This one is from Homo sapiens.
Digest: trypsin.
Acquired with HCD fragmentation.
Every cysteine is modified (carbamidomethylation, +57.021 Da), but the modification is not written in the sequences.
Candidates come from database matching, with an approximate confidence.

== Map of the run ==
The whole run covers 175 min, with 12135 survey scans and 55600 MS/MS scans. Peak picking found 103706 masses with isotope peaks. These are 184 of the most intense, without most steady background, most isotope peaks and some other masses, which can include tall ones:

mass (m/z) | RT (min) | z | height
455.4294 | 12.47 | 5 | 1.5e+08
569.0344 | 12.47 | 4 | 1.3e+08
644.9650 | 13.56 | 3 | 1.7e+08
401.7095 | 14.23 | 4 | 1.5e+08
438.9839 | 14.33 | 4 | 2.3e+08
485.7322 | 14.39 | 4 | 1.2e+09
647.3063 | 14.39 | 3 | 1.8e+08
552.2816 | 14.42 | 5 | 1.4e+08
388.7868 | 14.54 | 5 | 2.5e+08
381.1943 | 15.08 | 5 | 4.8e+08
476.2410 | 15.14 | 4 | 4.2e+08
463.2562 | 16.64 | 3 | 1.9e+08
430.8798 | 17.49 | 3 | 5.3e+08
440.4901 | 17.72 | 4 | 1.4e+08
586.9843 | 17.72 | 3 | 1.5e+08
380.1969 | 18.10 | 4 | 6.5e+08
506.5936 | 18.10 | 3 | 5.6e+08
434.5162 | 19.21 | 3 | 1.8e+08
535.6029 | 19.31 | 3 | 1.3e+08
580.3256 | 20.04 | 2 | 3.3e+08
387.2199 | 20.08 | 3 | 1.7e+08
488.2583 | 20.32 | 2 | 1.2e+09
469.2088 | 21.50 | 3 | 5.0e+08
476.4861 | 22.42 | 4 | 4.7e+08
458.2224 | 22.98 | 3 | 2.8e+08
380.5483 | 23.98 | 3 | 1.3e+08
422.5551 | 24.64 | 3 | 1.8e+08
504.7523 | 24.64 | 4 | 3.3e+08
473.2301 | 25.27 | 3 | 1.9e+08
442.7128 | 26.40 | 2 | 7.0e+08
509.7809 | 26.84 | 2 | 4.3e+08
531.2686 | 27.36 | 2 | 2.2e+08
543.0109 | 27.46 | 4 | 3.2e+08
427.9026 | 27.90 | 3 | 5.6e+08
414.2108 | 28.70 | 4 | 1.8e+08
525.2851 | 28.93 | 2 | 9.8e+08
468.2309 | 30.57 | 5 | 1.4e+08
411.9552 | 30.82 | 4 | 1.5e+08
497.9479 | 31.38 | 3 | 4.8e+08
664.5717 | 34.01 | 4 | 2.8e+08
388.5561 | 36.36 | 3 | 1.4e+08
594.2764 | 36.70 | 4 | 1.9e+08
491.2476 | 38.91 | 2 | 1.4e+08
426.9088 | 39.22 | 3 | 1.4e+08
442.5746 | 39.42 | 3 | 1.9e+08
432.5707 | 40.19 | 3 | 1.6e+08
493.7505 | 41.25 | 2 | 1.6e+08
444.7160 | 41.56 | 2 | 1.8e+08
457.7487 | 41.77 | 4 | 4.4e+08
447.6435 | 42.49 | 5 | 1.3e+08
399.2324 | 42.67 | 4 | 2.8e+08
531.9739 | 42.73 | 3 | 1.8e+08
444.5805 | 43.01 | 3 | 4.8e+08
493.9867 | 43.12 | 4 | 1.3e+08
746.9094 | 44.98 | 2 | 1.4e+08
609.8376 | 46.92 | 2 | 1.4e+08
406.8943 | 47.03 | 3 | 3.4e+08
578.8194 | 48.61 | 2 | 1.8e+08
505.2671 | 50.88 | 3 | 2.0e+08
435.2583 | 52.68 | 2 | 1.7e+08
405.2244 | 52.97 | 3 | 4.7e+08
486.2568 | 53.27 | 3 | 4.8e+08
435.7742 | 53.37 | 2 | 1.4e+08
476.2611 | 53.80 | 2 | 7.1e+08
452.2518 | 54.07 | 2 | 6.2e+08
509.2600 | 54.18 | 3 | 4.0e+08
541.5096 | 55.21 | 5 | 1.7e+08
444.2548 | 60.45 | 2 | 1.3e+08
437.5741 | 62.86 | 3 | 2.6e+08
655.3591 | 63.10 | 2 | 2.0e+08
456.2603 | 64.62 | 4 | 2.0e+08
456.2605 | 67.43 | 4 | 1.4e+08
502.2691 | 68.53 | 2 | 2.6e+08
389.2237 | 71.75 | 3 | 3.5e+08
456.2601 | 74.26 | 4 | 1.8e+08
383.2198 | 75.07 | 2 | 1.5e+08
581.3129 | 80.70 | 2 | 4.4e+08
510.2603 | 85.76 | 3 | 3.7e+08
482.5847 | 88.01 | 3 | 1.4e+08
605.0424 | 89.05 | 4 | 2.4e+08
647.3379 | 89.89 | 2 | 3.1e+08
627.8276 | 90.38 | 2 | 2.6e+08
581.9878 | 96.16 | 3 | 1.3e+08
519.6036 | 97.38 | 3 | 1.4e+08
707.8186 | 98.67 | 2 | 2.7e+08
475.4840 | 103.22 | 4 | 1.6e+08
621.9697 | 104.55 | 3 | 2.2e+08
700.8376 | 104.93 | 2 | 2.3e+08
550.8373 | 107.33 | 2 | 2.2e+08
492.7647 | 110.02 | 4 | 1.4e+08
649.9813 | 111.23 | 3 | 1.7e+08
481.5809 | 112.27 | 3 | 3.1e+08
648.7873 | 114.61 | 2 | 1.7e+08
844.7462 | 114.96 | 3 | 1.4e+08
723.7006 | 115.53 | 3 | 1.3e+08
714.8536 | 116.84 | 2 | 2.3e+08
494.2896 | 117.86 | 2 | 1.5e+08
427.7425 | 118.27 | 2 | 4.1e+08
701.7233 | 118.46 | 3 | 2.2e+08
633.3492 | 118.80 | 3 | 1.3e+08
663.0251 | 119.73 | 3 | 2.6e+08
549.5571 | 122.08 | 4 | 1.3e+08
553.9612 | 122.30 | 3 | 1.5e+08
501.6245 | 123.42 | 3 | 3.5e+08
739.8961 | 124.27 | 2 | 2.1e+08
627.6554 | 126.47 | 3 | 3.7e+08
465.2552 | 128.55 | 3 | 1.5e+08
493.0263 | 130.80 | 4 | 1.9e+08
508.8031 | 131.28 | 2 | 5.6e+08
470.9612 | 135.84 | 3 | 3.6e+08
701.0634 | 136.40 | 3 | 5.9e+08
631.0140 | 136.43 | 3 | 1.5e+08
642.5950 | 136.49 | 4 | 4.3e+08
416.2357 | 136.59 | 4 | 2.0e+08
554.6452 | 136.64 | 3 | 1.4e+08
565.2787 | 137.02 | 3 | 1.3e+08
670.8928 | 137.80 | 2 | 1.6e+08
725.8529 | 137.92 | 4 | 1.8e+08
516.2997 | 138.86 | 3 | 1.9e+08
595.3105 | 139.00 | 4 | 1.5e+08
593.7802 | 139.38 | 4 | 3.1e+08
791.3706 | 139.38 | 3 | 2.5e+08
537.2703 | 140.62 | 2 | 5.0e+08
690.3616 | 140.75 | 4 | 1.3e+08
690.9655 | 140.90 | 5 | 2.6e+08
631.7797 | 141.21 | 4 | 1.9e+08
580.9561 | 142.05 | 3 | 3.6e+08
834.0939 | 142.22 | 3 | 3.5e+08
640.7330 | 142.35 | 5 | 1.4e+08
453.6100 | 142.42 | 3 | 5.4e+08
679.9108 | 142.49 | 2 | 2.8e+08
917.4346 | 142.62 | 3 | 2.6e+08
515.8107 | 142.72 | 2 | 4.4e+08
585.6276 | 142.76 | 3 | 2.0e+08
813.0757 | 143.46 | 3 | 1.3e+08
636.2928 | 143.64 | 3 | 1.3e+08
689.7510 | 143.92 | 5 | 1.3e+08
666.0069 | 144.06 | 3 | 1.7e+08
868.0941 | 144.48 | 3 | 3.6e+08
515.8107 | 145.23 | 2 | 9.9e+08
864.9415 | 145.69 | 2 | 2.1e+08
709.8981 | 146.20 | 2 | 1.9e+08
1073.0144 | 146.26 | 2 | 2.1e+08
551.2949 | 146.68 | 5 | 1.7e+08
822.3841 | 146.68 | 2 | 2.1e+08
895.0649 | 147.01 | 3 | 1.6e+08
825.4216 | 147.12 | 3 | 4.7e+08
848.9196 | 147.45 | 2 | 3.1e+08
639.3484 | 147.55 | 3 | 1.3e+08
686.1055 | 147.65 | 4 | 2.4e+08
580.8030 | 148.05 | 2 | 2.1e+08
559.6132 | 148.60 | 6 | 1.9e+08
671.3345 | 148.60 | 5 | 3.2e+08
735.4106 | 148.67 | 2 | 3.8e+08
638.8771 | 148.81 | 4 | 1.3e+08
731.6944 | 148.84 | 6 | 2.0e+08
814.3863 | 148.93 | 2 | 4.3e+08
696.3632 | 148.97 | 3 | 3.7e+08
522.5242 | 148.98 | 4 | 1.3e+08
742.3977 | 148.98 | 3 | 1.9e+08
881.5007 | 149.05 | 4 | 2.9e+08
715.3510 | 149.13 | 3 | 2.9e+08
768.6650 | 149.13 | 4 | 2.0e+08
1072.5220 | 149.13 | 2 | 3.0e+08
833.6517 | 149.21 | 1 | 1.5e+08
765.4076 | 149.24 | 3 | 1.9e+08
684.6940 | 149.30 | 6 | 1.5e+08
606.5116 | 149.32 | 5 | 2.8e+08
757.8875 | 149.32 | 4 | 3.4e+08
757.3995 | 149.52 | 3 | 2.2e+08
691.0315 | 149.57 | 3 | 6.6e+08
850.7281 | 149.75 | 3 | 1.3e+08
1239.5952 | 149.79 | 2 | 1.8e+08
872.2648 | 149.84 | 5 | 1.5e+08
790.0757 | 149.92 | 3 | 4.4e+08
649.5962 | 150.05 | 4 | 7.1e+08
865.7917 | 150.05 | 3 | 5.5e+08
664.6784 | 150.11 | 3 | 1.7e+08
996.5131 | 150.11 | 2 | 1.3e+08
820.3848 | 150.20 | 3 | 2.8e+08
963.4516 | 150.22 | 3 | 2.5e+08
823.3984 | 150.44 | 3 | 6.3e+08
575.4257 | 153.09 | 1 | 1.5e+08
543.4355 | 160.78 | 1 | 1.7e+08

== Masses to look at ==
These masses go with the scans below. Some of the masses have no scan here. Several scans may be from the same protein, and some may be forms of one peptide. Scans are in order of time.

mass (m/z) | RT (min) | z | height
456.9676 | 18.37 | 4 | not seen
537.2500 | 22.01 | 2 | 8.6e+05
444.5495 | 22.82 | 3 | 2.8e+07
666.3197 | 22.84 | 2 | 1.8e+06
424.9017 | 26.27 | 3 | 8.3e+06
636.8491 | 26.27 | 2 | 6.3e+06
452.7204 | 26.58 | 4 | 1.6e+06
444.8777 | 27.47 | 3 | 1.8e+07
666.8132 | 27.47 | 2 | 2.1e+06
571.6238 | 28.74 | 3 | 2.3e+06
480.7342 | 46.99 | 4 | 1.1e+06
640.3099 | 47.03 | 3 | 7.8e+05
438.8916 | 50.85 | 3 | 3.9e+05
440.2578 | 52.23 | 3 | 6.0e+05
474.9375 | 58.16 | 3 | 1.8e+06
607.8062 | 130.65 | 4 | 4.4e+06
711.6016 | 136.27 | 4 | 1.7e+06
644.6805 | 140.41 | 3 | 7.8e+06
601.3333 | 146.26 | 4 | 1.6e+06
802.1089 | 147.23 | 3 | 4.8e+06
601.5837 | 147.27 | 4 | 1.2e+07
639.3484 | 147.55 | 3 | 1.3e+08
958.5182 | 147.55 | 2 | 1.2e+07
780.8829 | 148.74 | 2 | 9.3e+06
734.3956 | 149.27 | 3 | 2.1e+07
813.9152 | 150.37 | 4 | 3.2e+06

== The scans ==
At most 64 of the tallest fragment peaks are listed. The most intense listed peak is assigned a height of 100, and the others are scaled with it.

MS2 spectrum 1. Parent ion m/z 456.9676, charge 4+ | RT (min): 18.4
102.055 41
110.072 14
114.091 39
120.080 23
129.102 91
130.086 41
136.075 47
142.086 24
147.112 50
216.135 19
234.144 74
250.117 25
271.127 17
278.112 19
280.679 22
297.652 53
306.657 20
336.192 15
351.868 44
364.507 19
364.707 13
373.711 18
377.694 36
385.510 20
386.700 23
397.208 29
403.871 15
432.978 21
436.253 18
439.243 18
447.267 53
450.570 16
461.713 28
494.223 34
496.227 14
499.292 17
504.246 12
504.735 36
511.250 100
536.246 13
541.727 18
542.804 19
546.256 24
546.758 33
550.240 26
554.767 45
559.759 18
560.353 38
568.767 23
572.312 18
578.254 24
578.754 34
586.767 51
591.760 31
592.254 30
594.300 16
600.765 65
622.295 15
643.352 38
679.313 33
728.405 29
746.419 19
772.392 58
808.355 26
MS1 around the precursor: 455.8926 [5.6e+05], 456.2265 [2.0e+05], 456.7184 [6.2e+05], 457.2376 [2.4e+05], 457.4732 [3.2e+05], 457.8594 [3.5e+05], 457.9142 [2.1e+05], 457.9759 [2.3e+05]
Interpreted peaks: {"147.112": "y1", "234.144": "y2", "397.208": "y3", "511.250": "y4", "550.240": "b8++", "600.765": "b9++", "129.102": "y1-H2O", "130.086": "y1-NH3", "216.135": "y2-H2O", "494.223": "y4-NH3", "461.713": "b7-NH3++", "541.727": "b8-NH3++", "591.760": "b9-H2O++", "592.254": "b9-NH3++", "136.075": "immonium Y"}
Hits:
* QYM(+15.99)RRSTCTINYSK via the M+1 peak (confidence 0.90)

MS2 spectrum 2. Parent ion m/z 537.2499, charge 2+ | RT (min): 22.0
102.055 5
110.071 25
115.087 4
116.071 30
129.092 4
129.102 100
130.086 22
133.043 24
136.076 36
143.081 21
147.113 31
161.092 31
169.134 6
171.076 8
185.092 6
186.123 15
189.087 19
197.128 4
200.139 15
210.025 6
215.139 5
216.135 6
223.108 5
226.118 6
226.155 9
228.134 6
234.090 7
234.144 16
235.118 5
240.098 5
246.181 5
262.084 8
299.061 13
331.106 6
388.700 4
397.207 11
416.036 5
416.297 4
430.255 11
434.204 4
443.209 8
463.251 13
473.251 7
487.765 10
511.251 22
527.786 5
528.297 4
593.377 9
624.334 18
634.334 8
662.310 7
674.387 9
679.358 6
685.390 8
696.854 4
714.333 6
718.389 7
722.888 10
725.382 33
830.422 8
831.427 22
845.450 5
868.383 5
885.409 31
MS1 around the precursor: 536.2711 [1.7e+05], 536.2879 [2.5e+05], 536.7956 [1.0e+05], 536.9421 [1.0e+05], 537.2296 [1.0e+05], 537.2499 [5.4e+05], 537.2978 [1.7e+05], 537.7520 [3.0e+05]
Interpreted peaks: {"147.113": "y1", "234.144": "y2", "397.207": "y3", "511.251": "y4", "624.334": "y5", "725.382": "y6", "885.409": "y7", "443.209": "y7++", "189.087": "b2", "129.102": "y1-H2O", "130.086": "y1-NH3", "216.135": "y2-H2O", "868.383": "y7-NH3", "434.204": "y7-H2O++", "171.076": "b2-H2O", "331.106": "b3-H2O", "161.092": "a2", "133.043": "immonium C(cam)", "136.076": "immonium Y"}
Hits:
* STCTINYSK (confidence 0.99)

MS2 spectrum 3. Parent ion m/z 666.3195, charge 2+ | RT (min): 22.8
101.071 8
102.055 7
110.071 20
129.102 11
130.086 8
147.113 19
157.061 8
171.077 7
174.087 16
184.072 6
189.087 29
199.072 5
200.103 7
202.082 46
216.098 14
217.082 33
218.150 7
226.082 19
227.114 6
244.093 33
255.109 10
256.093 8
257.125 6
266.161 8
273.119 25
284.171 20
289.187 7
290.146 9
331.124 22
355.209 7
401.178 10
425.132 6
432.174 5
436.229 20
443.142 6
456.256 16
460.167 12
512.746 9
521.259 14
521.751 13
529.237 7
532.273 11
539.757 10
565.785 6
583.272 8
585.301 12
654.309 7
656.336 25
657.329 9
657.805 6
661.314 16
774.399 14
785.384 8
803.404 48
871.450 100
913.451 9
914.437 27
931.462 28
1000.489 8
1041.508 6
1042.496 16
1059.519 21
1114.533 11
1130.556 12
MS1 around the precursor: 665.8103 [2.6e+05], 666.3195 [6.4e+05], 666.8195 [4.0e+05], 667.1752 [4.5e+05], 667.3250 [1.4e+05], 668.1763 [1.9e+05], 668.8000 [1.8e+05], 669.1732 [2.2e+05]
Interpreted peaks: {"147.113": "y1", "284.171": "y2", "355.209": "y3", "456.256": "y4", "585.301": "y5", "656.336": "y6", "803.404": "y7", "931.462": "y8", "1059.519": "y9", "1130.556": "y10", "565.785": "y10++", "202.082": "b2", "273.119": "b3", "401.178": "b4", "529.237": "b5", "129.102": "y1-H2O", "130.086": "y1-NH3", "266.161": "y2-H2O", "913.451": "y8-H2O", "914.437": "y8-NH3", "1041.508": "y9-H2O", "1042.496": "y9-NH3", "521.259": "y9-H2O++", "521.751": "y9-NH3++", "184.072": "b2-H2O", "255.109": "b3-H2O", "256.093": "b3-NH3", "174.087": "a2", "657.805": "precursor-NH3++", "200.103": "internal AQ", "257.125": "internal QQ", "101.071": "immonium Q", "102.055": "immonium E", "110.071": "immonium H"}
Hits:
* NSAQQFAETAHK (confidence 0.99)
Probably co-isolated: SENEPIENEAAK, 2+, precursor 665.81. Ions: b2 217.082, y2 218.150, y3 289.187, b3 331.124, b4 460.167, y5 532.273, y6 661.314, y7 774.399, y8 871.450, y9 1000.489, y10 1114.533

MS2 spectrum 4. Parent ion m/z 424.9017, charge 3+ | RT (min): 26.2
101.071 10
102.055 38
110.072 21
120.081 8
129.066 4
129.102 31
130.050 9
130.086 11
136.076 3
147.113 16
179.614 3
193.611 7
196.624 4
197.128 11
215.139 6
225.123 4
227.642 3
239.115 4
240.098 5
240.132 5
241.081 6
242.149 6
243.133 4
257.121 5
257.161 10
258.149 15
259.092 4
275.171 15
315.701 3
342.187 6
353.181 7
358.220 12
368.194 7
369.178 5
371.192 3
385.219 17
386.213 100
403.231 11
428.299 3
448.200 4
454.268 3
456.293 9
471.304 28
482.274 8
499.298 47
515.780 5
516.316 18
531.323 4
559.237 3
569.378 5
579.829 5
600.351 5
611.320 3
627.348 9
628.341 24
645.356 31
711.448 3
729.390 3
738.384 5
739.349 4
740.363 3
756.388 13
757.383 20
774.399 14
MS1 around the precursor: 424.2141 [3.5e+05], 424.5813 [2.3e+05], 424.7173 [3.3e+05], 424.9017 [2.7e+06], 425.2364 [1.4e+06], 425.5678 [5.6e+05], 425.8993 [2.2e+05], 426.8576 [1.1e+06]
Interpreted peaks: {"147.113": "y1", "275.171": "y2", "403.231": "y3", "516.316": "y4", "645.356": "y5", "774.399": "y6", "386.213": "b3", "193.611": "b3++", "499.298": "b4", "628.341": "b5", "757.383": "b6", "129.102": "y1-H2O", "130.086": "y1-NH3", "257.161": "y2-H2O", "385.219": "y3-H2O", "627.348": "y5-H2O", "756.388": "y6-H2O", "482.274": "b4-NH3", "611.320": "b5-NH3", "740.363": "b6-NH3", "358.220": "a3", "471.304": "a4", "729.390": "a6", "215.139": "internal LE-CO", "225.123": "internal LE-H2O", "241.081": "internal EE-H2O", "242.149": "internal QL", "243.133": "internal LE", "259.092": "internal EE", "353.181": "internal QLE-H2O", "371.192": "internal QLE", "101.071": "immonium Q", "102.055": "immonium E"}
Hits:
* RTQLEEIQQK (confidence 0.99)

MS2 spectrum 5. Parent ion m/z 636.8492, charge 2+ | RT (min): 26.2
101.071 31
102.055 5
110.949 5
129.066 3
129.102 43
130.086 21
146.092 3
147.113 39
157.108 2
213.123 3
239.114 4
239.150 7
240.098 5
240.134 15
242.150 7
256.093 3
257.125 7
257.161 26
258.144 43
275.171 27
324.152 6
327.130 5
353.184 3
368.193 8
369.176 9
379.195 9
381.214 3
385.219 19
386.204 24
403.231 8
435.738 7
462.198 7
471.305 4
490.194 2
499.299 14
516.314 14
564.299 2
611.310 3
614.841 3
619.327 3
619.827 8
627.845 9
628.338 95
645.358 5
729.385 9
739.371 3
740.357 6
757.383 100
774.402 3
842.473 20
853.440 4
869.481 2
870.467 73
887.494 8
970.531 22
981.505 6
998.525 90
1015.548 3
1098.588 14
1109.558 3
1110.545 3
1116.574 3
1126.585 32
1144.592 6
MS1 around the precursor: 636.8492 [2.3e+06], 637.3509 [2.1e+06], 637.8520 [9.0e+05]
Same neutral mass as scan 4, at another charge and at about the same time. Shared peaks include that scan's b5, b6, y1, y2, y3, y4, y5 and y6.
Interpreted peaks: {"147.113": "y1", "275.171": "y2", "403.231": "y3", "516.314": "y4", "645.358": "y5", "774.402": "y6", "1015.548": "y8", "499.299": "b4", "628.338": "b5", "757.383": "b6", "379.195": "b6++", "870.467": "b7", "435.738": "b7++", "998.525": "b8", "1126.585": "b9", "129.102": "y1-H2O", "130.086": "y1-NH3", "257.161": "y2-H2O", "258.144": "y2-NH3", "385.219": "y3-H2O", "386.204": "y3-NH3", "869.481": "y7-H2O", "1098.588": "y9-H2O", "611.310": "b5-NH3", "739.371": "b6-H2O", "740.357": "b6-NH3", "853.440": "b7-NH3", "981.505": "b8-NH3", "1109.558": "b9-NH3", "471.305": "a4", "729.385": "a6", "842.473": "a7", "970.531": "a8", "627.845": "precursor-H2O++", "242.150": "internal QL", "257.125": "internal QQ", "101.071": "immonium Q", "102.055": "immonium E"}
Hits:
* RTQLEEIQQK (confidence 0.99)

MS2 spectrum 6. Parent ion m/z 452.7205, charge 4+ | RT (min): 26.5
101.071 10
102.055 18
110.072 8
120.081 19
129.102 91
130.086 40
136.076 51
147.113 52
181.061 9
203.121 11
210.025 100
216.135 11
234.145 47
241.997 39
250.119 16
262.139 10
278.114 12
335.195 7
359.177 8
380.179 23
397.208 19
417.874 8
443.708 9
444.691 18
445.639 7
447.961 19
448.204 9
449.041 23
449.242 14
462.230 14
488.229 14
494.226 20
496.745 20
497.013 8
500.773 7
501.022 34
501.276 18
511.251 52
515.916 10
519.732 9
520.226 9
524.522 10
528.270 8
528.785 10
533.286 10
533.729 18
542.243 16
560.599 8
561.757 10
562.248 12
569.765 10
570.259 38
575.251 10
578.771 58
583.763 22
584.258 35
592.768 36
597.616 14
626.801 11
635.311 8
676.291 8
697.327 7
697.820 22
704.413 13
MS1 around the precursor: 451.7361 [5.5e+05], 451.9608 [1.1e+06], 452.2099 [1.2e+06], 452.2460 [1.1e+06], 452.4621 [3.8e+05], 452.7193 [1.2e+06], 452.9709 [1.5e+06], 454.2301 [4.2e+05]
Compared with scan 2, the neutral mass is about 734.37 Da heavier. Recurring here: scan 2's y1, y2, y3 and y4.
Interpreted peaks: {"147.113": "y1", "234.145": "y2", "397.208": "y3", "511.251": "y4", "560.599": "y13+++", "462.230": "b7++", "542.243": "b8++", "592.768": "b9++", "129.102": "y1-H2O", "130.086": "y1-NH3", "216.135": "y2-H2O", "380.179": "y3-NH3", "494.226": "y4-NH3", "562.248": "b4-NH3", "533.729": "b8-NH3++", "583.763": "b9-H2O++", "584.258": "b9-NH3++", "697.327": "b11-H2O++", "697.820": "b11-NH3++", "101.071": "a1", "136.076": "immonium Y"}
Hits:
* QYMRRSTCTINYSK (confidence 0.99)

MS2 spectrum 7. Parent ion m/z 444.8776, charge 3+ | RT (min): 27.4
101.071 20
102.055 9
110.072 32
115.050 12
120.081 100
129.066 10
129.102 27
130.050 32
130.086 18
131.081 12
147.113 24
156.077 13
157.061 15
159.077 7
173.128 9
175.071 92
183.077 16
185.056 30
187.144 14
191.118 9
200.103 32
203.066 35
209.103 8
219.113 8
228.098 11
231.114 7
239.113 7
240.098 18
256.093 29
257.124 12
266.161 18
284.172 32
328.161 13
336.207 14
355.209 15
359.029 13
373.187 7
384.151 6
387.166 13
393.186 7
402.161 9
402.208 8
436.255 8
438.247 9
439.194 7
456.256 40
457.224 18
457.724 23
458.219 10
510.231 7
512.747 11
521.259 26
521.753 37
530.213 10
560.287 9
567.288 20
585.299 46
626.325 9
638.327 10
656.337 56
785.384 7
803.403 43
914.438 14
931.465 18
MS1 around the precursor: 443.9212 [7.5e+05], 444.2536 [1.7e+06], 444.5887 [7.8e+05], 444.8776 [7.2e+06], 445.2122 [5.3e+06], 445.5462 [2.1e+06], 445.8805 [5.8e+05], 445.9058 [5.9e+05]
Compared with scan 3, this peptide measures about 0.99 Da heavier. Shared peaks include that scan's y1, y2, y3, y4, y5, y6, y7 and y8. Moved by the same mass: scan 3's b2 to 203.066, b4 to 402.161.
Interpreted peaks: {"147.113": "y1", "284.172": "y2", "355.209": "y3", "456.256": "y4", "585.299": "y5", "656.337": "y6", "803.403": "y7", "402.208": "y7++", "931.465": "y8", "203.066": "b2", "402.161": "b4", "129.102": "y1-H2O", "130.086": "y1-NH3", "266.161": "y2-H2O", "438.247": "y4-H2O", "567.288": "y5-H2O", "638.327": "y6-H2O", "914.438": "y8-NH3", "457.724": "y8-NH3++", "521.259": "y9-H2O++", "521.753": "y9-NH3++", "185.056": "b2-H2O", "256.093": "b3-H2O", "384.151": "b4-H2O", "175.071": "a2", "131.081": "internal SA-CO", "159.077": "internal SA", "191.118": "internal FA-CO", "200.103": "internal AQ", "209.103": "internal AH", "219.113": "internal FA", "257.124": "internal QQ", "328.161": "internal AQQ", "439.194": "internal ETAH", "101.071": "immonium Q", "102.055": "immonium E", "110.072": "immonium H", "120.081": "immonium F"}
Hits:
* N(+0.98)SAQQFAETAHK (confidence 0.98)

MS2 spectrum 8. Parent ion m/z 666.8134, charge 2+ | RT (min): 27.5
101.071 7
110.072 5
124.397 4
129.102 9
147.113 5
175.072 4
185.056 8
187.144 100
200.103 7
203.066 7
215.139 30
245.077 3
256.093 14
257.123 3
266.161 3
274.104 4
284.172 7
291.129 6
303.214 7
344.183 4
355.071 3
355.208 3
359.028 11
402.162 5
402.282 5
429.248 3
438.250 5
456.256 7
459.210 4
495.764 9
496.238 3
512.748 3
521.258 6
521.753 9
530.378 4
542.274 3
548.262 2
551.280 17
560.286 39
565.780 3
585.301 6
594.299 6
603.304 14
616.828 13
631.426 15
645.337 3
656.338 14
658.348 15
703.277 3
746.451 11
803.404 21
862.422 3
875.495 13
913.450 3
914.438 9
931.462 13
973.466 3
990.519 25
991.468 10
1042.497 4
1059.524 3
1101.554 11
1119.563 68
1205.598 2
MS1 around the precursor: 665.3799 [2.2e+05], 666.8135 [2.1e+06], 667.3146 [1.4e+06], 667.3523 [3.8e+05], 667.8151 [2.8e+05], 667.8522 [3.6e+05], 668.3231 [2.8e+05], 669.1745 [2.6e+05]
The same neutral mass as scan 7, at another charge and at about the same time. Recurring here: that scan's y1, y2, y3, y4, y5, y6, y7 and y8.
Interpreted peaks: {"147.113": "y1", "284.172": "y2", "355.208": "y3", "456.256": "y4", "585.301": "y5", "656.338": "y6", "803.404": "y7", "931.462": "y8", "1059.524": "y9", "565.780": "y10++", "203.066": "b2", "274.104": "b3", "402.162": "b4", "129.102": "y1-H2O", "266.161": "y2-H2O", "438.250": "y4-H2O", "913.450": "y8-H2O", "914.438": "y8-NH3", "1042.497": "y9-NH3", "521.258": "y9-H2O++", "521.753": "y9-NH3++", "185.056": "b2-H2O", "256.093": "b3-H2O", "175.072": "a2", "101.071": "immonium Q", "110.072": "immonium H"}
Hits:
* N(+0.98)SAQQFAETAHK (confidence 0.98)

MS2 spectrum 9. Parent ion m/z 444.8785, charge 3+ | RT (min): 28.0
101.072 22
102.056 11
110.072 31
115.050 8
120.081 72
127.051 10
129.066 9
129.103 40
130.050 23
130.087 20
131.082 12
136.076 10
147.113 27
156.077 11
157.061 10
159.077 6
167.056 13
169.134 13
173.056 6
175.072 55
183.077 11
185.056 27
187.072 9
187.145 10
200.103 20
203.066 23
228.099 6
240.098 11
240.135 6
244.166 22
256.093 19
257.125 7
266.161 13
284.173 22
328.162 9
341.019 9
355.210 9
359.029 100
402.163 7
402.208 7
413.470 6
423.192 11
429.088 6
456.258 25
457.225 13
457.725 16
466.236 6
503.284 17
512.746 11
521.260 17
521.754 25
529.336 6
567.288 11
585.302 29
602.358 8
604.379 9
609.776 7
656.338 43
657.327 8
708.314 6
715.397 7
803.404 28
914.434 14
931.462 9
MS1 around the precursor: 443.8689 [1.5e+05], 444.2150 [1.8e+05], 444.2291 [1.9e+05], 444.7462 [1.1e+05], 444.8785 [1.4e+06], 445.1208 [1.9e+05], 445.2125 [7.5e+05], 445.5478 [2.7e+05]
Same neutral mass as scan 8, in a different charge state and at about the same time. The peaks in common include scan 8's y1, y2, y3, y4, y5, y6, y7 and y8.
Interpreted peaks: {"147.113": "y1", "284.173": "y2", "355.210": "y3", "456.258": "y4", "585.302": "y5", "656.338": "y6", "803.404": "y7", "402.208": "y7++", "931.462": "y8", "466.236": "y8++", "203.066": "b2", "402.163": "b4", "129.103": "y1-H2O", "130.087": "y1-NH3", "266.161": "y2-H2O", "567.288": "y5-H2O", "914.434": "y8-NH3", "457.725": "y8-NH3++", "521.260": "y9-H2O++", "521.754": "y9-NH3++", "185.056": "b2-H2O", "256.093": "b3-H2O", "175.072": "a2", "131.082": "internal SA-CO", "159.077": "internal SA", "200.103": "internal AQ", "257.125": "internal QQ", "328.162": "internal AQQ", "101.072": "immonium Q", "102.056": "immonium E", "110.072": "immonium H", "120.081": "immonium F"}
Hits:
* N(+0.98)SAQQFAETAHK (confidence 0.98)

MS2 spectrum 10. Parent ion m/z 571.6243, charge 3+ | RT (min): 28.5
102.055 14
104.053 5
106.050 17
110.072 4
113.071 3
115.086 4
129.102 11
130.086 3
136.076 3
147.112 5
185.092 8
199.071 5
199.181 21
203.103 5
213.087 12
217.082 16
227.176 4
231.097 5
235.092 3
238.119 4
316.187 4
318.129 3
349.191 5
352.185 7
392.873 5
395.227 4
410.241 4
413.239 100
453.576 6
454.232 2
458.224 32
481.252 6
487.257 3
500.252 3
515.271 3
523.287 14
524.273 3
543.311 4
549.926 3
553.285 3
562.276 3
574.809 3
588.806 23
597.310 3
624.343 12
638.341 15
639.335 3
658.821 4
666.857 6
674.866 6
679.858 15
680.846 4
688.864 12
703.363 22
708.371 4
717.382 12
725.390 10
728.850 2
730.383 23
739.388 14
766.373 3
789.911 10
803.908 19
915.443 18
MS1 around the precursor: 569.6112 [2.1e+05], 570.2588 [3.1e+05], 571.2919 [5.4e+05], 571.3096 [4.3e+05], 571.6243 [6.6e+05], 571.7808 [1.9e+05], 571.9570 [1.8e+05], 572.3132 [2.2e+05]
Interpreted peaks: {"106.050": "y1", "235.092": "y2", "410.241": "b6++", "523.287": "b8++", "588.806": "b9++", "638.341": "b10++", "688.864": "b11++", "739.388": "b12++", "803.908": "b13++", "217.082": "y2-H2O", "318.129": "y3-H2O", "679.858": "b11-H2O++", "730.383": "b12-H2O++", "102.055": "immonium E", "104.053": "immonium M", "110.072": "immonium H"}
Hits:
* RQQLRHPEMVTTES via the M+1 peak (confidence 0.99)

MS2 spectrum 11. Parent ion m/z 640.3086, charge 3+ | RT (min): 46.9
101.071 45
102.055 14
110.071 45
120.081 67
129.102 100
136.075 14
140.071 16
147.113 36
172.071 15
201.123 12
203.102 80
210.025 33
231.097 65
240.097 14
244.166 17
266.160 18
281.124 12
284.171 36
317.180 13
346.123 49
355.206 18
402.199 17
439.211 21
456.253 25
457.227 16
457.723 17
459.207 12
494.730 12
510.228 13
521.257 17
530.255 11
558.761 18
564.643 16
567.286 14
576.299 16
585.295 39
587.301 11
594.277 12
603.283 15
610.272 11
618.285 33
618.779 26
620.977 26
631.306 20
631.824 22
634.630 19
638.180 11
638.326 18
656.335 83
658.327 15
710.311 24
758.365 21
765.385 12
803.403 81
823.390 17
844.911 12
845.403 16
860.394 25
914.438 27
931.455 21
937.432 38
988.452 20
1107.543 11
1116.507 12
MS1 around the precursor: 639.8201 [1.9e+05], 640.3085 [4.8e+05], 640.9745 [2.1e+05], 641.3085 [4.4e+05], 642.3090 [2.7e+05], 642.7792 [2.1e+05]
Against scan 9, this peptide measures about 586.29 Da heavier. Shared peaks include scan 9's y2, y3, y4, y5, y6, y7, y7++ and y8. Moved by the same mass: that scan's b4 to 988.452 (b9 here).
Interpreted peaks: {"147.113": "y1", "284.171": "y2", "355.206": "y3", "456.253": "y4", "585.295": "y5", "656.335": "y6", "803.403": "y7", "402.199": "y7++", "931.455": "y8", "530.255": "y9++", "844.911": "y15++", "231.097": "b2", "346.123": "b3", "459.207": "b4", "587.301": "b5", "860.394": "b8", "988.452": "b9", "494.730": "b9++", "1116.507": "b10", "558.761": "b10++", "129.102": "y1-H2O", "266.160": "y2-H2O", "567.286": "y5-H2O", "638.326": "y6-H2O", "914.438": "y8-NH3", "457.227": "y8-H2O++", "457.723": "y8-NH3++", "521.257": "y9-H2O++", "203.102": "a2", "634.630": "precursor-NH3+++", "101.071": "immonium Q", "102.055": "immonium E", "110.071": "immonium H", "120.081": "immonium F"}
Hits:
* TEDLKN(+0.98)SAQQFAETAHK (confidence 0.95)

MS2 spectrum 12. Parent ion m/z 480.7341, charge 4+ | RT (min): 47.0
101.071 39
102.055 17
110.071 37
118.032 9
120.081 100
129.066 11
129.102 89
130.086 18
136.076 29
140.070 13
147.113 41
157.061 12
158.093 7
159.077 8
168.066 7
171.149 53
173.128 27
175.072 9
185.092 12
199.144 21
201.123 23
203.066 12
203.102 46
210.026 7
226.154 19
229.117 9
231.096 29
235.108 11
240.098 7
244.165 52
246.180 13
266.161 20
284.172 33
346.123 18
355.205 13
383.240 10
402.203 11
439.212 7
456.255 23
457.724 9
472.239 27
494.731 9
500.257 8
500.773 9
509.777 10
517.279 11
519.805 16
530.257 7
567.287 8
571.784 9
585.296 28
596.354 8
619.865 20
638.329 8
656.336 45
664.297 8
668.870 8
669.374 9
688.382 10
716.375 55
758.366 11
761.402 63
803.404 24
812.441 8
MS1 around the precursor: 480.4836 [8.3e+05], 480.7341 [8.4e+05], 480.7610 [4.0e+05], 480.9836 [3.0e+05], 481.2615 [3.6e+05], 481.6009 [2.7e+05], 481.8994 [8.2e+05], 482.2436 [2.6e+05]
Interpreted peaks: {"147.113": "y1", "284.172": "y2", "355.205": "y3", "456.255": "y4", "585.296": "y5", "656.336": "y6", "803.404": "y7", "402.203": "y7++", "530.257": "y9++", "231.096": "b2", "346.123": "b3", "494.731": "b9++", "129.102": "y1-H2O", "130.086": "y1-NH3", "266.161": "y2-H2O", "567.287": "y5-H2O", "638.329": "y6-H2O", "457.724": "y8-NH3++", "203.102": "a2", "472.239": "internal DLKN(+0.98)", "101.071": "immonium Q", "102.055": "immonium E", "110.071": "immonium H", "120.081": "immonium F"}
Hits:
* TEDLKN(+0.98)SAQQFAETAHK via the M+1 peak (confidence 0.75)
* TEDLKNSAQ(+0.98)QFAETAHK via the M+1 peak (confidence 0.10)

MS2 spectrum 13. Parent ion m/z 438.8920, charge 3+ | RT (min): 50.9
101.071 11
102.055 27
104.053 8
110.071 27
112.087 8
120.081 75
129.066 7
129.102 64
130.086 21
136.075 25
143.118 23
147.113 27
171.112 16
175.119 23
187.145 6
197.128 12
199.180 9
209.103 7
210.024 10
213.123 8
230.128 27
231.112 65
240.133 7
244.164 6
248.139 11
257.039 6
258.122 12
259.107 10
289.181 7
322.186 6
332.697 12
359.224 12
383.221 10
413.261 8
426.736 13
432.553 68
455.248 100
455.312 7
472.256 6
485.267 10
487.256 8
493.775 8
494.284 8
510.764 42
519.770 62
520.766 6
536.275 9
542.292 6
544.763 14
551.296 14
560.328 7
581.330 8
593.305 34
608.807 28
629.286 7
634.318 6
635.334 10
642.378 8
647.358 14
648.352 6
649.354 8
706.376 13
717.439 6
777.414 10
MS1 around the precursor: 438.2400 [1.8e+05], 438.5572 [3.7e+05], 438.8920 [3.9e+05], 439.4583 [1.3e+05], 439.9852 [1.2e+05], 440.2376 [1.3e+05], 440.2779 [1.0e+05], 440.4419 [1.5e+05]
Interpreted peaks: {"175.119": "y1", "289.181": "y4++", "332.697": "y5++", "383.221": "y6++", "426.736": "y7++", "455.248": "y8++", "519.770": "y9++", "593.305": "y10++", "413.261": "y3-NH3", "560.328": "y4-NH3", "647.358": "y5-NH3", "510.764": "y9-H2O++", "258.122": "b2-H2O", "259.107": "b2-NH3", "101.071": "a1", "248.139": "a2", "432.553": "precursor-H2O+++", "102.055": "immonium E", "112.087": "immonium R-NH3", "120.081": "immonium F"}
Hits:
* QFEGSTSFVRR via the M+1 peak (confidence 0.99)

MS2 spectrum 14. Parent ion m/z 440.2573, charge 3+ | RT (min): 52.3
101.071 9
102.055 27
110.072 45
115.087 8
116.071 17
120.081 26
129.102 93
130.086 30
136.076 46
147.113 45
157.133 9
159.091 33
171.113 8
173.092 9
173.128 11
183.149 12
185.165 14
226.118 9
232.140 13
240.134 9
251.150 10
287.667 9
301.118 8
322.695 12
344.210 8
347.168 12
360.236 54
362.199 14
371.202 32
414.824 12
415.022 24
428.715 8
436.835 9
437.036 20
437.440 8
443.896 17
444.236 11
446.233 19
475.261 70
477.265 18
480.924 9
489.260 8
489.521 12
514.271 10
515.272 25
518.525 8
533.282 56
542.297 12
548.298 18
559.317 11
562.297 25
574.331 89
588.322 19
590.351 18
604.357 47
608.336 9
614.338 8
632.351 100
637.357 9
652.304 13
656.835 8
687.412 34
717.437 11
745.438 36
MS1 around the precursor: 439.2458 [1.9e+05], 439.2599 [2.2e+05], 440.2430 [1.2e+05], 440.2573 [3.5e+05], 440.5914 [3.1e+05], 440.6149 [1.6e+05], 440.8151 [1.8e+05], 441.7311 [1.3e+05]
Interpreted peaks: {"147.113": "y1", "360.236": "y3", "475.261": "y4", "574.331": "y5", "287.667": "y5++", "687.412": "y6", "344.210": "y6++", "533.282": "b5", "632.351": "b6", "745.438": "b7", "129.102": "y1-H2O", "130.086": "y1-NH3", "515.272": "b5-H2O", "614.338": "b6-H2O", "604.357": "a6", "717.437": "a7", "120.081": "immonium F"}
Hits:
* ARGFTVIVDGRK (confidence 0.99)

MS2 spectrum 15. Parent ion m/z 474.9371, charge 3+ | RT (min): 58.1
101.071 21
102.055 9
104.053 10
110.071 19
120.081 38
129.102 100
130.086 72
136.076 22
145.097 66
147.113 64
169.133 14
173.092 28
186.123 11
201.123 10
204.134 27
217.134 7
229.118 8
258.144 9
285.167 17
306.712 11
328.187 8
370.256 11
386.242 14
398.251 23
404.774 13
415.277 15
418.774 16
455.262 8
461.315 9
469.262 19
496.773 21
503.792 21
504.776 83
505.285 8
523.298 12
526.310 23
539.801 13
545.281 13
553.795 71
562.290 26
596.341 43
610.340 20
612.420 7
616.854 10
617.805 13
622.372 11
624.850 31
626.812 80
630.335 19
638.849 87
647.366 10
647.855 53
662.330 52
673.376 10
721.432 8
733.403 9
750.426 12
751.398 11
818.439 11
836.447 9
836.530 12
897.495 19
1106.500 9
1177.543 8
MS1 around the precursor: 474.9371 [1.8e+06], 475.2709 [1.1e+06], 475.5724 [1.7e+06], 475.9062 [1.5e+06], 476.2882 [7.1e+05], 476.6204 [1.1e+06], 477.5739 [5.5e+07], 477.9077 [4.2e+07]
Interpreted peaks: {"147.113": "y1", "204.134": "y2", "750.426": "y6", "897.495": "y7", "285.167": "b2", "398.251": "b3", "526.310": "b4", "673.376": "b5", "836.447": "b6", "496.773": "b7++", "553.795": "b8++", "610.340": "b9++", "638.849": "b10++", "129.102": "y1-H2O", "130.086": "y1-NH3", "186.123": "y2-H2O", "733.403": "y6-NH3", "328.187": "b5-H2O++", "545.281": "b8-NH3++", "630.335": "b10-NH3++", "370.256": "a3", "469.262": "precursor-NH3+++", "101.071": "immonium Q", "120.081": "immonium F", "136.076": "immonium Y"}
Hits:
* RQLQFYRNLGK (confidence 0.99)

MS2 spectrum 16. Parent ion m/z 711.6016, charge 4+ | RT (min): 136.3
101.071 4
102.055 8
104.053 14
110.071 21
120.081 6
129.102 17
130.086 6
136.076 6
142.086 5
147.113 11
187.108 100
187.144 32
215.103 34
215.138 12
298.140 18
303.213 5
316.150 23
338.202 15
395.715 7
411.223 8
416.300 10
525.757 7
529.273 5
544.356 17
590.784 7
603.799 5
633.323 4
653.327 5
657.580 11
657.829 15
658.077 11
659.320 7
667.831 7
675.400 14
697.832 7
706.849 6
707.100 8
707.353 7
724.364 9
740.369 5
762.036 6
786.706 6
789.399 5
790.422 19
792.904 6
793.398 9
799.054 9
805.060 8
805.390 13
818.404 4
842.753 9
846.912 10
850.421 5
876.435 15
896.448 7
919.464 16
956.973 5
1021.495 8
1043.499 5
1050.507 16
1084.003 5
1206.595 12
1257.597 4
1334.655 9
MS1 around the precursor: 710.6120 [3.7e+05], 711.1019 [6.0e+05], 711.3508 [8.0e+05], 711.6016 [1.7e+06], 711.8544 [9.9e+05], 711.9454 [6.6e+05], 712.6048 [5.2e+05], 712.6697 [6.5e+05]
Interpreted peaks: {"147.113": "y1", "303.213": "y2", "416.300": "y3", "544.356": "y4", "675.400": "y5", "338.202": "y5++", "790.422": "y6", "395.715": "y6++", "919.464": "y7", "1050.507": "y8", "525.757": "y8++", "1206.595": "y10", "603.799": "y10++", "1334.655": "y11", "667.831": "y11++", "792.904": "y13++", "850.421": "y14++", "956.973": "y16++", "1021.495": "y17++", "762.036": "y19+++", "805.060": "y20+++", "842.753": "y21+++", "876.435": "y22+++", "657.580": "y22++++", "215.103": "b2", "316.150": "b3", "1043.499": "b9", "1257.597": "b11", "697.832": "b12++", "818.404": "b14++", "846.912": "b15++", "896.448": "b16++", "1084.003": "b19++", "129.102": "y1-H2O", "130.086": "y1-NH3", "659.320": "y11-NH3++", "298.140": "b3-H2O", "411.223": "b4-H2O", "187.108": "a2", "706.849": "precursor-NH3++++", "187.144": "internal TI-CO", "215.138": "internal TI", "101.071": "immonium Q", "102.055": "immonium E", "104.053": "immonium M", "110.071": "immonium H", "657.829": "y22++++ iso1", "658.077": "y22++++ iso2", "707.100": "precursor-NH3++++ iso1", "707.353": "precursor-NH3++++ iso2", "805.390": "y20+++ iso1"}
Hits:
* DVTIENKENVDHIQGVMEDMQLRK via the M+2 peak (confidence 0.99)

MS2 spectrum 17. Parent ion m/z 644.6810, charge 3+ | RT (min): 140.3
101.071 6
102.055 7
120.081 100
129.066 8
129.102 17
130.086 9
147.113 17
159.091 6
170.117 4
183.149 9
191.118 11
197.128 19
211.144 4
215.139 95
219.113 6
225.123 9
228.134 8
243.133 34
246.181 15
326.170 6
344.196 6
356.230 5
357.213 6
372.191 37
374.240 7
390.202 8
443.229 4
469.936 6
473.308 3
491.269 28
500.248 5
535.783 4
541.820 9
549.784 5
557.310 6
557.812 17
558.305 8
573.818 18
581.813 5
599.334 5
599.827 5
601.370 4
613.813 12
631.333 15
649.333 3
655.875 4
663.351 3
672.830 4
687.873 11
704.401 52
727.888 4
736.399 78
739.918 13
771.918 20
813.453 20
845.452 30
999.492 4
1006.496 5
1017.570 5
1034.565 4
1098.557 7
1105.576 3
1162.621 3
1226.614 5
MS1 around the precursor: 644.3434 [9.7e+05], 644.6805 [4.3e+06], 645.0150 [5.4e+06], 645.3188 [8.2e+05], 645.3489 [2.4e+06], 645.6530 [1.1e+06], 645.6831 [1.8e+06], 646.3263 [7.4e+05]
Interpreted peaks: {"147.113": "y1", "246.181": "y2", "374.240": "y3", "473.308": "y4", "601.370": "y6", "573.818": "y10++", "631.333": "y11++", "687.873": "y12++", "736.399": "y13++", "771.918": "y14++", "845.452": "y15++", "243.133": "b2", "390.202": "b3", "129.102": "y1-H2O", "130.086": "y1-NH3", "356.230": "y3-H2O", "357.213": "y3-NH3", "541.820": "y10-CH4SO++", "599.334": "y11-CH4SO++", "655.875": "y12-CH4SO++", "704.401": "y13-CH4SO++", "727.888": "y13-NH3++", "739.918": "y14-CH4SO++", "813.453": "y15-CH4SO++", "225.123": "b2-H2O", "372.191": "b3-H2O", "443.229": "b4-H2O", "102.055": "a1", "215.139": "a2", "129.066": "internal GA", "183.149": "internal PL-CO", "191.118": "internal FA-CO", "211.144": "internal PL", "219.113": "internal FA", "228.134": "internal VQ", "326.170": "internal PLD", "101.071": "immonium Q", "120.081": "immonium F"}
Hits:
* EIFAPLDERM(+15.99)LGAVQVK (confidence 0.99)

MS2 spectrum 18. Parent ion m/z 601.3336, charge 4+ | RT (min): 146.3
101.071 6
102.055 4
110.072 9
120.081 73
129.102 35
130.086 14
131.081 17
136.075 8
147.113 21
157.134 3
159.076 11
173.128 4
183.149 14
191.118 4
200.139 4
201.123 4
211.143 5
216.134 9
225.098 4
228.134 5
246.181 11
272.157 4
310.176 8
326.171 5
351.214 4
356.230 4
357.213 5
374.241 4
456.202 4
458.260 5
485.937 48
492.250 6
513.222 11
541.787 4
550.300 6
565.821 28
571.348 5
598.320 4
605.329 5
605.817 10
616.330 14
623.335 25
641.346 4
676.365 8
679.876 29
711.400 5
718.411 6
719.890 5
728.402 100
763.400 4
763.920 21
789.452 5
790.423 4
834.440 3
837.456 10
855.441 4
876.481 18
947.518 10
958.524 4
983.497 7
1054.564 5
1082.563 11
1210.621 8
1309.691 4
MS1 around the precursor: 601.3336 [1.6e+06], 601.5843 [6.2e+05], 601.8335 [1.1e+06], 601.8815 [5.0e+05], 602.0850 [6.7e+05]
Compared with scan 17, this peptide measures about 470.28 Da heavier. Shared peaks include that scan's y1, y2 and y3.
Interpreted peaks: {"147.113": "y1", "246.181": "y2", "374.241": "y3", "565.821": "y10++", "623.335": "y11++", "679.876": "y12++", "728.402": "y13++", "485.937": "y13+++", "763.920": "y14++", "837.456": "y15++", "958.524": "y17++", "159.076": "b2", "272.157": "b3", "616.330": "b6", "876.481": "b8", "947.518": "b9", "129.102": "y1-H2O", "130.086": "y1-NH3", "356.230": "y3-H2O", "357.213": "y3-NH3", "719.890": "y13-NH3++", "598.320": "b6-H2O", "711.400": "b7-H2O", "131.081": "a2", "173.128": "internal IS-CO", "183.149": "internal PL-CO", "200.139": "internal VQ-CO", "201.123": "internal IS", "211.143": "internal PL", "216.134": "internal SK", "228.134": "internal VQ", "326.171": "internal PLD", "458.260": "internal ISKE", "101.071": "immonium Q", "102.055": "immonium E", "120.081": "immonium F"}
Hits:
* SAISKEIFAPLDERMLGAVQVK (confidence 0.99)

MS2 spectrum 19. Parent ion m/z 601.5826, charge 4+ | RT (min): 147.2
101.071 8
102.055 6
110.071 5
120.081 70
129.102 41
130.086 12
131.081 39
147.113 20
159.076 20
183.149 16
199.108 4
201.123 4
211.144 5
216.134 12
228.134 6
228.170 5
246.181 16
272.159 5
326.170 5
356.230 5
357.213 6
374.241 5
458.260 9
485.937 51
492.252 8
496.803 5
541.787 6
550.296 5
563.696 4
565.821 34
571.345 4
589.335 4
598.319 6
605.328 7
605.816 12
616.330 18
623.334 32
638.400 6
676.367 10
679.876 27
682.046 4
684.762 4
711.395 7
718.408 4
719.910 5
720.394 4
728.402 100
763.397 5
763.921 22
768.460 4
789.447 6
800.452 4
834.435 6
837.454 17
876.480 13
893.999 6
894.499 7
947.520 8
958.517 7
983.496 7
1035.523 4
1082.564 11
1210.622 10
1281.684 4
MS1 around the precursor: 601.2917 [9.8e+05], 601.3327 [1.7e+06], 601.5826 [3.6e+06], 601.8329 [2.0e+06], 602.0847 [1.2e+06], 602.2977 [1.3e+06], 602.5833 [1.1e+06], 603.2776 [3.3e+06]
Interpreted peaks: {"147.113": "y1", "246.181": "y2", "374.241": "y3", "565.821": "y10++", "623.334": "y11++", "679.876": "y12++", "728.402": "y13++", "485.937": "y13+++", "763.921": "y14++", "837.454": "y15++", "893.999": "y16++", "958.517": "y17++", "682.046": "y18+++", "159.076": "b2", "272.159": "b3", "616.330": "b6", "876.480": "b8", "947.520": "b9", "129.102": "y1-H2O", "130.086": "y1-NH3", "228.170": "y2-H2O", "356.230": "y3-H2O", "357.213": "y3-NH3", "598.319": "b6-H2O", "131.081": "a2", "183.149": "internal PL-CO", "201.123": "internal IS", "211.144": "internal PL", "216.134": "internal SK", "228.134": "internal VQ", "326.170": "internal PLD", "458.260": "internal ISKE", "101.071": "immonium Q", "102.055": "immonium E", "120.081": "immonium F", "894.499": "y16++ iso1"}
Hits:
* SAISKEIFAPLDERMLGAVQVK via the M+1 peak (confidence 0.99)

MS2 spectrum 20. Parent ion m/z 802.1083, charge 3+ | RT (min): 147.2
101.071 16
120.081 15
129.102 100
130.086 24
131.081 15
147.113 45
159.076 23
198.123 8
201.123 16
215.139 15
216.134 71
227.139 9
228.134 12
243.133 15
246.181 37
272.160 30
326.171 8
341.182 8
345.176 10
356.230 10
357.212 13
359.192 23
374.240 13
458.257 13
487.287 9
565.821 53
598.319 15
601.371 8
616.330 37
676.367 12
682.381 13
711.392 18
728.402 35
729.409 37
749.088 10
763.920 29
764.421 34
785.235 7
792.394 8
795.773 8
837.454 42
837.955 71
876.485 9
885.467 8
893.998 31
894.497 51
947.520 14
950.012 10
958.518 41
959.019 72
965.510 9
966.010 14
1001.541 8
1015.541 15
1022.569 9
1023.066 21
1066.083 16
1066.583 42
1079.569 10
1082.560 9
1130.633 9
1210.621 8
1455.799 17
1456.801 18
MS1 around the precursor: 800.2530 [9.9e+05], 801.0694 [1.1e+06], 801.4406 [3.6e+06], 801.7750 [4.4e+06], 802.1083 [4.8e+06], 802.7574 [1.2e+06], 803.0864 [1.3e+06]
Interpreted peaks: {"147.113": "y1", "246.181": "y2", "374.240": "y3", "601.371": "y6", "1130.633": "y10", "565.821": "y10++", "1455.799": "y13", "728.402": "y13++", "763.920": "y14++", "837.454": "y15++", "893.998": "y16++", "958.518": "y17++", "1022.569": "y18++", "1066.083": "y19++", "159.076": "b2", "272.160": "b3", "359.192": "b4", "487.287": "b5", "616.330": "b6", "729.409": "b7", "876.485": "b8", "947.520": "b9", "965.510": "b18++", "129.102": "y1-H2O", "130.086": "y1-NH3", "356.230": "y3-H2O", "357.212": "y3-NH3", "950.012": "y17-NH3++", "341.182": "b4-H2O", "598.319": "b6-H2O", "131.081": "a2", "795.773": "precursor-NH3+++", "198.123": "internal SK-H2O", "201.123": "internal IS", "215.139": "internal EI-CO", "216.134": "internal SK", "228.134": "internal VQ", "243.133": "internal EI", "326.171": "internal PLD", "345.176": "internal SKE", "458.257": "internal RMLG", "101.071": "immonium Q", "120.081": "immonium F", "764.421": "y14++ iso1", "837.955": "y15++ iso1", "894.497": "y16++ iso1", "959.019": "y17++ iso1", "966.010": "b18++ iso1", "1023.066": "y18++ iso1", "1066.583": "y19++ iso1", "1456.801": "y13 iso1"}
Hits:
* SAISKEIFAPLDERMLGAVQVK via the M+2 peak (confidence 0.99)

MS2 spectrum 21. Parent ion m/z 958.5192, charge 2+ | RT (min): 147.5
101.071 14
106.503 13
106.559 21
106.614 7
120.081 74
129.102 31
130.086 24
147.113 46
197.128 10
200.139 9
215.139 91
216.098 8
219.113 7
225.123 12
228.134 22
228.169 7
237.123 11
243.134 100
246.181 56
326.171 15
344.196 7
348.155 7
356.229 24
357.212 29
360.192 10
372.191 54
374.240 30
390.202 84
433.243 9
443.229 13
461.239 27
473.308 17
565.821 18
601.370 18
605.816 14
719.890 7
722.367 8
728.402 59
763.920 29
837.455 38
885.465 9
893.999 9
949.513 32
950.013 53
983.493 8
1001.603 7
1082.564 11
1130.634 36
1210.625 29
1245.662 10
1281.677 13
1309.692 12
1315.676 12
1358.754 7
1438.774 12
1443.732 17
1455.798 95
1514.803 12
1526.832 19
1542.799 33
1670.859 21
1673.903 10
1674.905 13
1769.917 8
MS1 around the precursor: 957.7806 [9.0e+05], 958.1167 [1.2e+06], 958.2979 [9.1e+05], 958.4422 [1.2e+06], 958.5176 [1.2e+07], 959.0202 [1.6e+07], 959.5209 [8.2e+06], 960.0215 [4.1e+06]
Relative to scan 17, the neutral mass is about 16.00 Da lighter. The peaks in common include scan 17's b2, b3, y1, y2, y3, y4 and y6. Moved by the same mass, divided by the ion's charge: scan 17's y10++ to 565.821, y13++ to 728.402, y14++ to 763.920, y15++ to 837.455.
Interpreted peaks: {"147.113": "y1", "246.181": "y2", "374.240": "y3", "473.308": "y4", "601.370": "y6", "1130.634": "y10", "565.821": "y10++", "1245.662": "y11", "1358.754": "y12", "1455.798": "y13", "728.402": "y13++", "1526.832": "y14", "763.920": "y14++", "1673.903": "y15", "837.455": "y15++", "893.999": "y16++", "243.134": "b2", "390.202": "b3", "461.239": "b4", "1315.676": "b11", "1443.732": "b13", "722.367": "b13++", "1542.799": "b14", "1670.859": "b15", "1769.917": "b16", "885.465": "b16++", "129.102": "y1-H2O", "130.086": "y1-NH3", "228.169": "y2-H2O", "356.229": "y3-H2O", "357.212": "y3-NH3", "1438.774": "y13-NH3", "719.890": "y13-NH3++", "225.123": "b2-H2O", "372.191": "b3-H2O", "443.229": "b4-H2O", "215.139": "a2", "433.243": "a4", "1514.803": "a14", "949.513": "precursor-H2O++", "950.013": "precursor-NH3++", "200.139": "internal VQ-CO", "219.113": "internal FA", "228.134": "internal VQ", "326.171": "internal PLD", "101.071": "immonium Q", "120.081": "immonium F", "1674.905": "y15 iso1"}
Hits:
* EIFAPLDERMLGAVQVK (confidence 0.99)

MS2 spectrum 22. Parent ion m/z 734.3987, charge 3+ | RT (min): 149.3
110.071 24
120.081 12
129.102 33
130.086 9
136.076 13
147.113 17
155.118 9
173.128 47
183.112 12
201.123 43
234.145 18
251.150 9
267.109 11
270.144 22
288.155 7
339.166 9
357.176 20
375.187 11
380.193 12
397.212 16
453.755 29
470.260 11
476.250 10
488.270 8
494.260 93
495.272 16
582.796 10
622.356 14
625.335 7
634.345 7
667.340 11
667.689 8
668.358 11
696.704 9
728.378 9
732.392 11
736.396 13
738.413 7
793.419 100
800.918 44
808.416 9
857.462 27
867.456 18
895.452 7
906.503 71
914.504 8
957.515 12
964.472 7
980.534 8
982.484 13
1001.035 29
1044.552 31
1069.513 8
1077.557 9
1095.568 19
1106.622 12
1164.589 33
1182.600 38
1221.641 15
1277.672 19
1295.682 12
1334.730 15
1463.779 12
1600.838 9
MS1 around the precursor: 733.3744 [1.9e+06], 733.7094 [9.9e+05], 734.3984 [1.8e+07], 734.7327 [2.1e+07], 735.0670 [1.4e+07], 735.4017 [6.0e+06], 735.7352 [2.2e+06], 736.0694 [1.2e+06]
Interpreted peaks: {"147.113": "y1", "234.145": "y2", "397.212": "y3", "494.260": "y4", "622.356": "y5", "736.396": "y6", "793.419": "y7", "906.503": "y8", "453.755": "y8++", "1106.622": "y10", "1221.641": "y11", "1334.730": "y12", "1463.779": "y13", "732.392": "y13++", "1600.838": "y14", "800.918": "y14++", "857.462": "y15++", "957.515": "y17++", "1001.035": "y18++", "667.689": "y18+++", "1044.552": "y19++", "696.704": "y19+++", "201.123": "b2", "288.155": "b3", "375.187": "b4", "488.270": "b5", "738.413": "b7", "867.456": "b8", "980.534": "b9", "1095.568": "b10", "1182.600": "b11", "1295.682": "b12", "129.102": "y1-H2O", "130.086": "y1-NH3", "476.250": "y4-H2O", "183.112": "b2-H2O", "270.144": "b3-H2O", "357.176": "b4-H2O", "470.260": "b5-H2O", "1077.557": "b10-H2O", "1164.589": "b11-H2O", "582.796": "b11-H2O++", "1277.672": "b12-H2O", "173.128": "a2", "251.150": "internal IH", "267.109": "internal HE", "380.193": "internal IHE", "110.071": "immonium H", "136.076": "immonium Y"}
Hits:
* LSSSIIHEIDSILGNKPYSK (confidence 0.99)

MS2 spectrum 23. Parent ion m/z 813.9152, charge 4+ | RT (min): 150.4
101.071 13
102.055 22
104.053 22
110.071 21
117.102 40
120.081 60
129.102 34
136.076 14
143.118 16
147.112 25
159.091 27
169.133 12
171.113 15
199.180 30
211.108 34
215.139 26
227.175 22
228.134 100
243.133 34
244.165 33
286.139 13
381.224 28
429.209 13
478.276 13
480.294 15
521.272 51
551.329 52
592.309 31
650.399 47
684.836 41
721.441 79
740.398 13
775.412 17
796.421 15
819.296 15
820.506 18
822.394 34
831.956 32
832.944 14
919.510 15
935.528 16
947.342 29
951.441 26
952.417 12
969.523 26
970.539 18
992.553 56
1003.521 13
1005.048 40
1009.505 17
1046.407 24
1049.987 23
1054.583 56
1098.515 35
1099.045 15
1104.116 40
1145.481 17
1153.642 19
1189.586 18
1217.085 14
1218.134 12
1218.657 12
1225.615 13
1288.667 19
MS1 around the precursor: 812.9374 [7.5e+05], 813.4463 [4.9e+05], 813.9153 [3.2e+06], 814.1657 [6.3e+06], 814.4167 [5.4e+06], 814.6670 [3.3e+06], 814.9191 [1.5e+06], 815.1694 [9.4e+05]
Interpreted peaks: {"147.112": "y1", "244.165": "y2", "381.224": "y3", "480.294": "y4", "551.329": "y5", "650.399": "y6", "721.441": "y7", "820.506": "y8", "935.528": "y9", "992.553": "y10", "969.523": "y18++", "1005.048": "y19++", "1054.583": "y20++", "1104.116": "y21++", "1153.642": "y22++", "228.134": "b2", "947.342": "b9", "1046.407": "b10", "1145.481": "b11", "1217.085": "b23++", "129.102": "y1-H2O", "1218.657": "y12-H2O", "211.108": "b2-NH3", "143.118": "internal VA-CO", "171.113": "internal VA", "215.139": "internal IE-CO", "243.133": "internal IE", "286.139": "internal LGD", "101.071": "immonium Q", "102.055": "immonium E", "104.053": "immonium M", "110.071": "immonium H"}
Hits:
* VQGSDSDEEVVVATTRIETMLGDVAVAVHPK (confidence 0.99)

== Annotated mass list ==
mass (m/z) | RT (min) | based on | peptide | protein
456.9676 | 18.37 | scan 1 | QYM(+15.99)RRSTCTINYSK via the M+1 peak | ALDH7A1
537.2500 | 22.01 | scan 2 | STCTINYSK | ALDH7A1
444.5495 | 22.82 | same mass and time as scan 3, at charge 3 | NSAQQFAETAHK | STXBP6
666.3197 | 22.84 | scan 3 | NSAQQFAETAHK | STXBP6
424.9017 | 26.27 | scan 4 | RTQLEEIQQK | SESTD1
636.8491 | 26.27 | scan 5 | RTQLEEIQQK | SESTD1
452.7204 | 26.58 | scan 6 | QYMRRSTCTINYSK | ALDH7A1
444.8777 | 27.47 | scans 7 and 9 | N(+0.98)SAQQFAETAHK | STXBP6
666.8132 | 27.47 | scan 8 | N(+0.98)SAQQFAETAHK | STXBP6
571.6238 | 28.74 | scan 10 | RQQLRHPEMVTTES via the M+1 peak | SESTD1
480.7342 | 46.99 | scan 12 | TEDLKN(+0.98)SAQQFAETAHK via the M+1 peak (uncertain) | STXBP6
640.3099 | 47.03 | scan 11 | TEDLKN(+0.98)SAQQFAETAHK | STXBP6
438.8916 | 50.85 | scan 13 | QFEGSTSFVRR via the M+1 peak | STXBP6
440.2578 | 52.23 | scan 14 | ARGFTVIVDGRK | SESTD1
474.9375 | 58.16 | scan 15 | RQLQFYRNLGK | KCNAB2
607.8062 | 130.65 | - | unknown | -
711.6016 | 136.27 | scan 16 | DVTIENKENVDHIQGVMEDMQLRK via the M+2 peak | SESTD1
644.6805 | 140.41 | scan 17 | EIFAPLDERM(+15.99)LGAVQVK | STXBP6
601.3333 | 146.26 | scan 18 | SAISKEIFAPLDERMLGAVQVK | STXBP6
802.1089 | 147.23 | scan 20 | SAISKEIFAPLDERMLGAVQVK via the M+2 peak | STXBP6
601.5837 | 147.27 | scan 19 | SAISKEIFAPLDERMLGAVQVK via the M+1 peak | STXBP6
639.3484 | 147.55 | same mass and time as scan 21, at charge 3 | EIFAPLDERMLGAVQVK | STXBP6
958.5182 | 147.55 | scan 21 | EIFAPLDERMLGAVQVK | STXBP6
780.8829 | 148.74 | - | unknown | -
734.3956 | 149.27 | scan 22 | LSSSIIHEIDSILGNKPYSK | KCNAB2
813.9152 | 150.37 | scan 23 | VQGSDSDEEVVVATTRIETMLGDVAVAVHPK | VARS1

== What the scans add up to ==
- Scans 1, 2 and 6: 2 peptides of Alpha-aminoadipic semialdehyde dehydrogenase (ALDH7A1, P49419). These scans cover residues 515-528 of its 539 residues.
- Scans 3, 7, 8, 9, 11, 12, 13, 17, 18, 19, 20 and 21: 5 peptides of Syntaxin-binding protein 6 (STXBP6, Q8NFX7). These scans cover residues 5-26, 67-77 and 187-203 of its 210 residues.
- Scans 4, 5, 10, 14 and 16: 4 peptides of SEC14 domain and spectrin repeat-containing protein 1 (SESTD1, Q86VW0). These scans cover residues 60-71, 271-280, 456-479 and 683-696 of its 696 residues.
- Scans 15 and 22: 2 peptides of Voltage-gated potassium channel subunit beta-2 (KCNAB2, Q13303). These scans cover residues 34-44 and 343-362 of its 367 residues.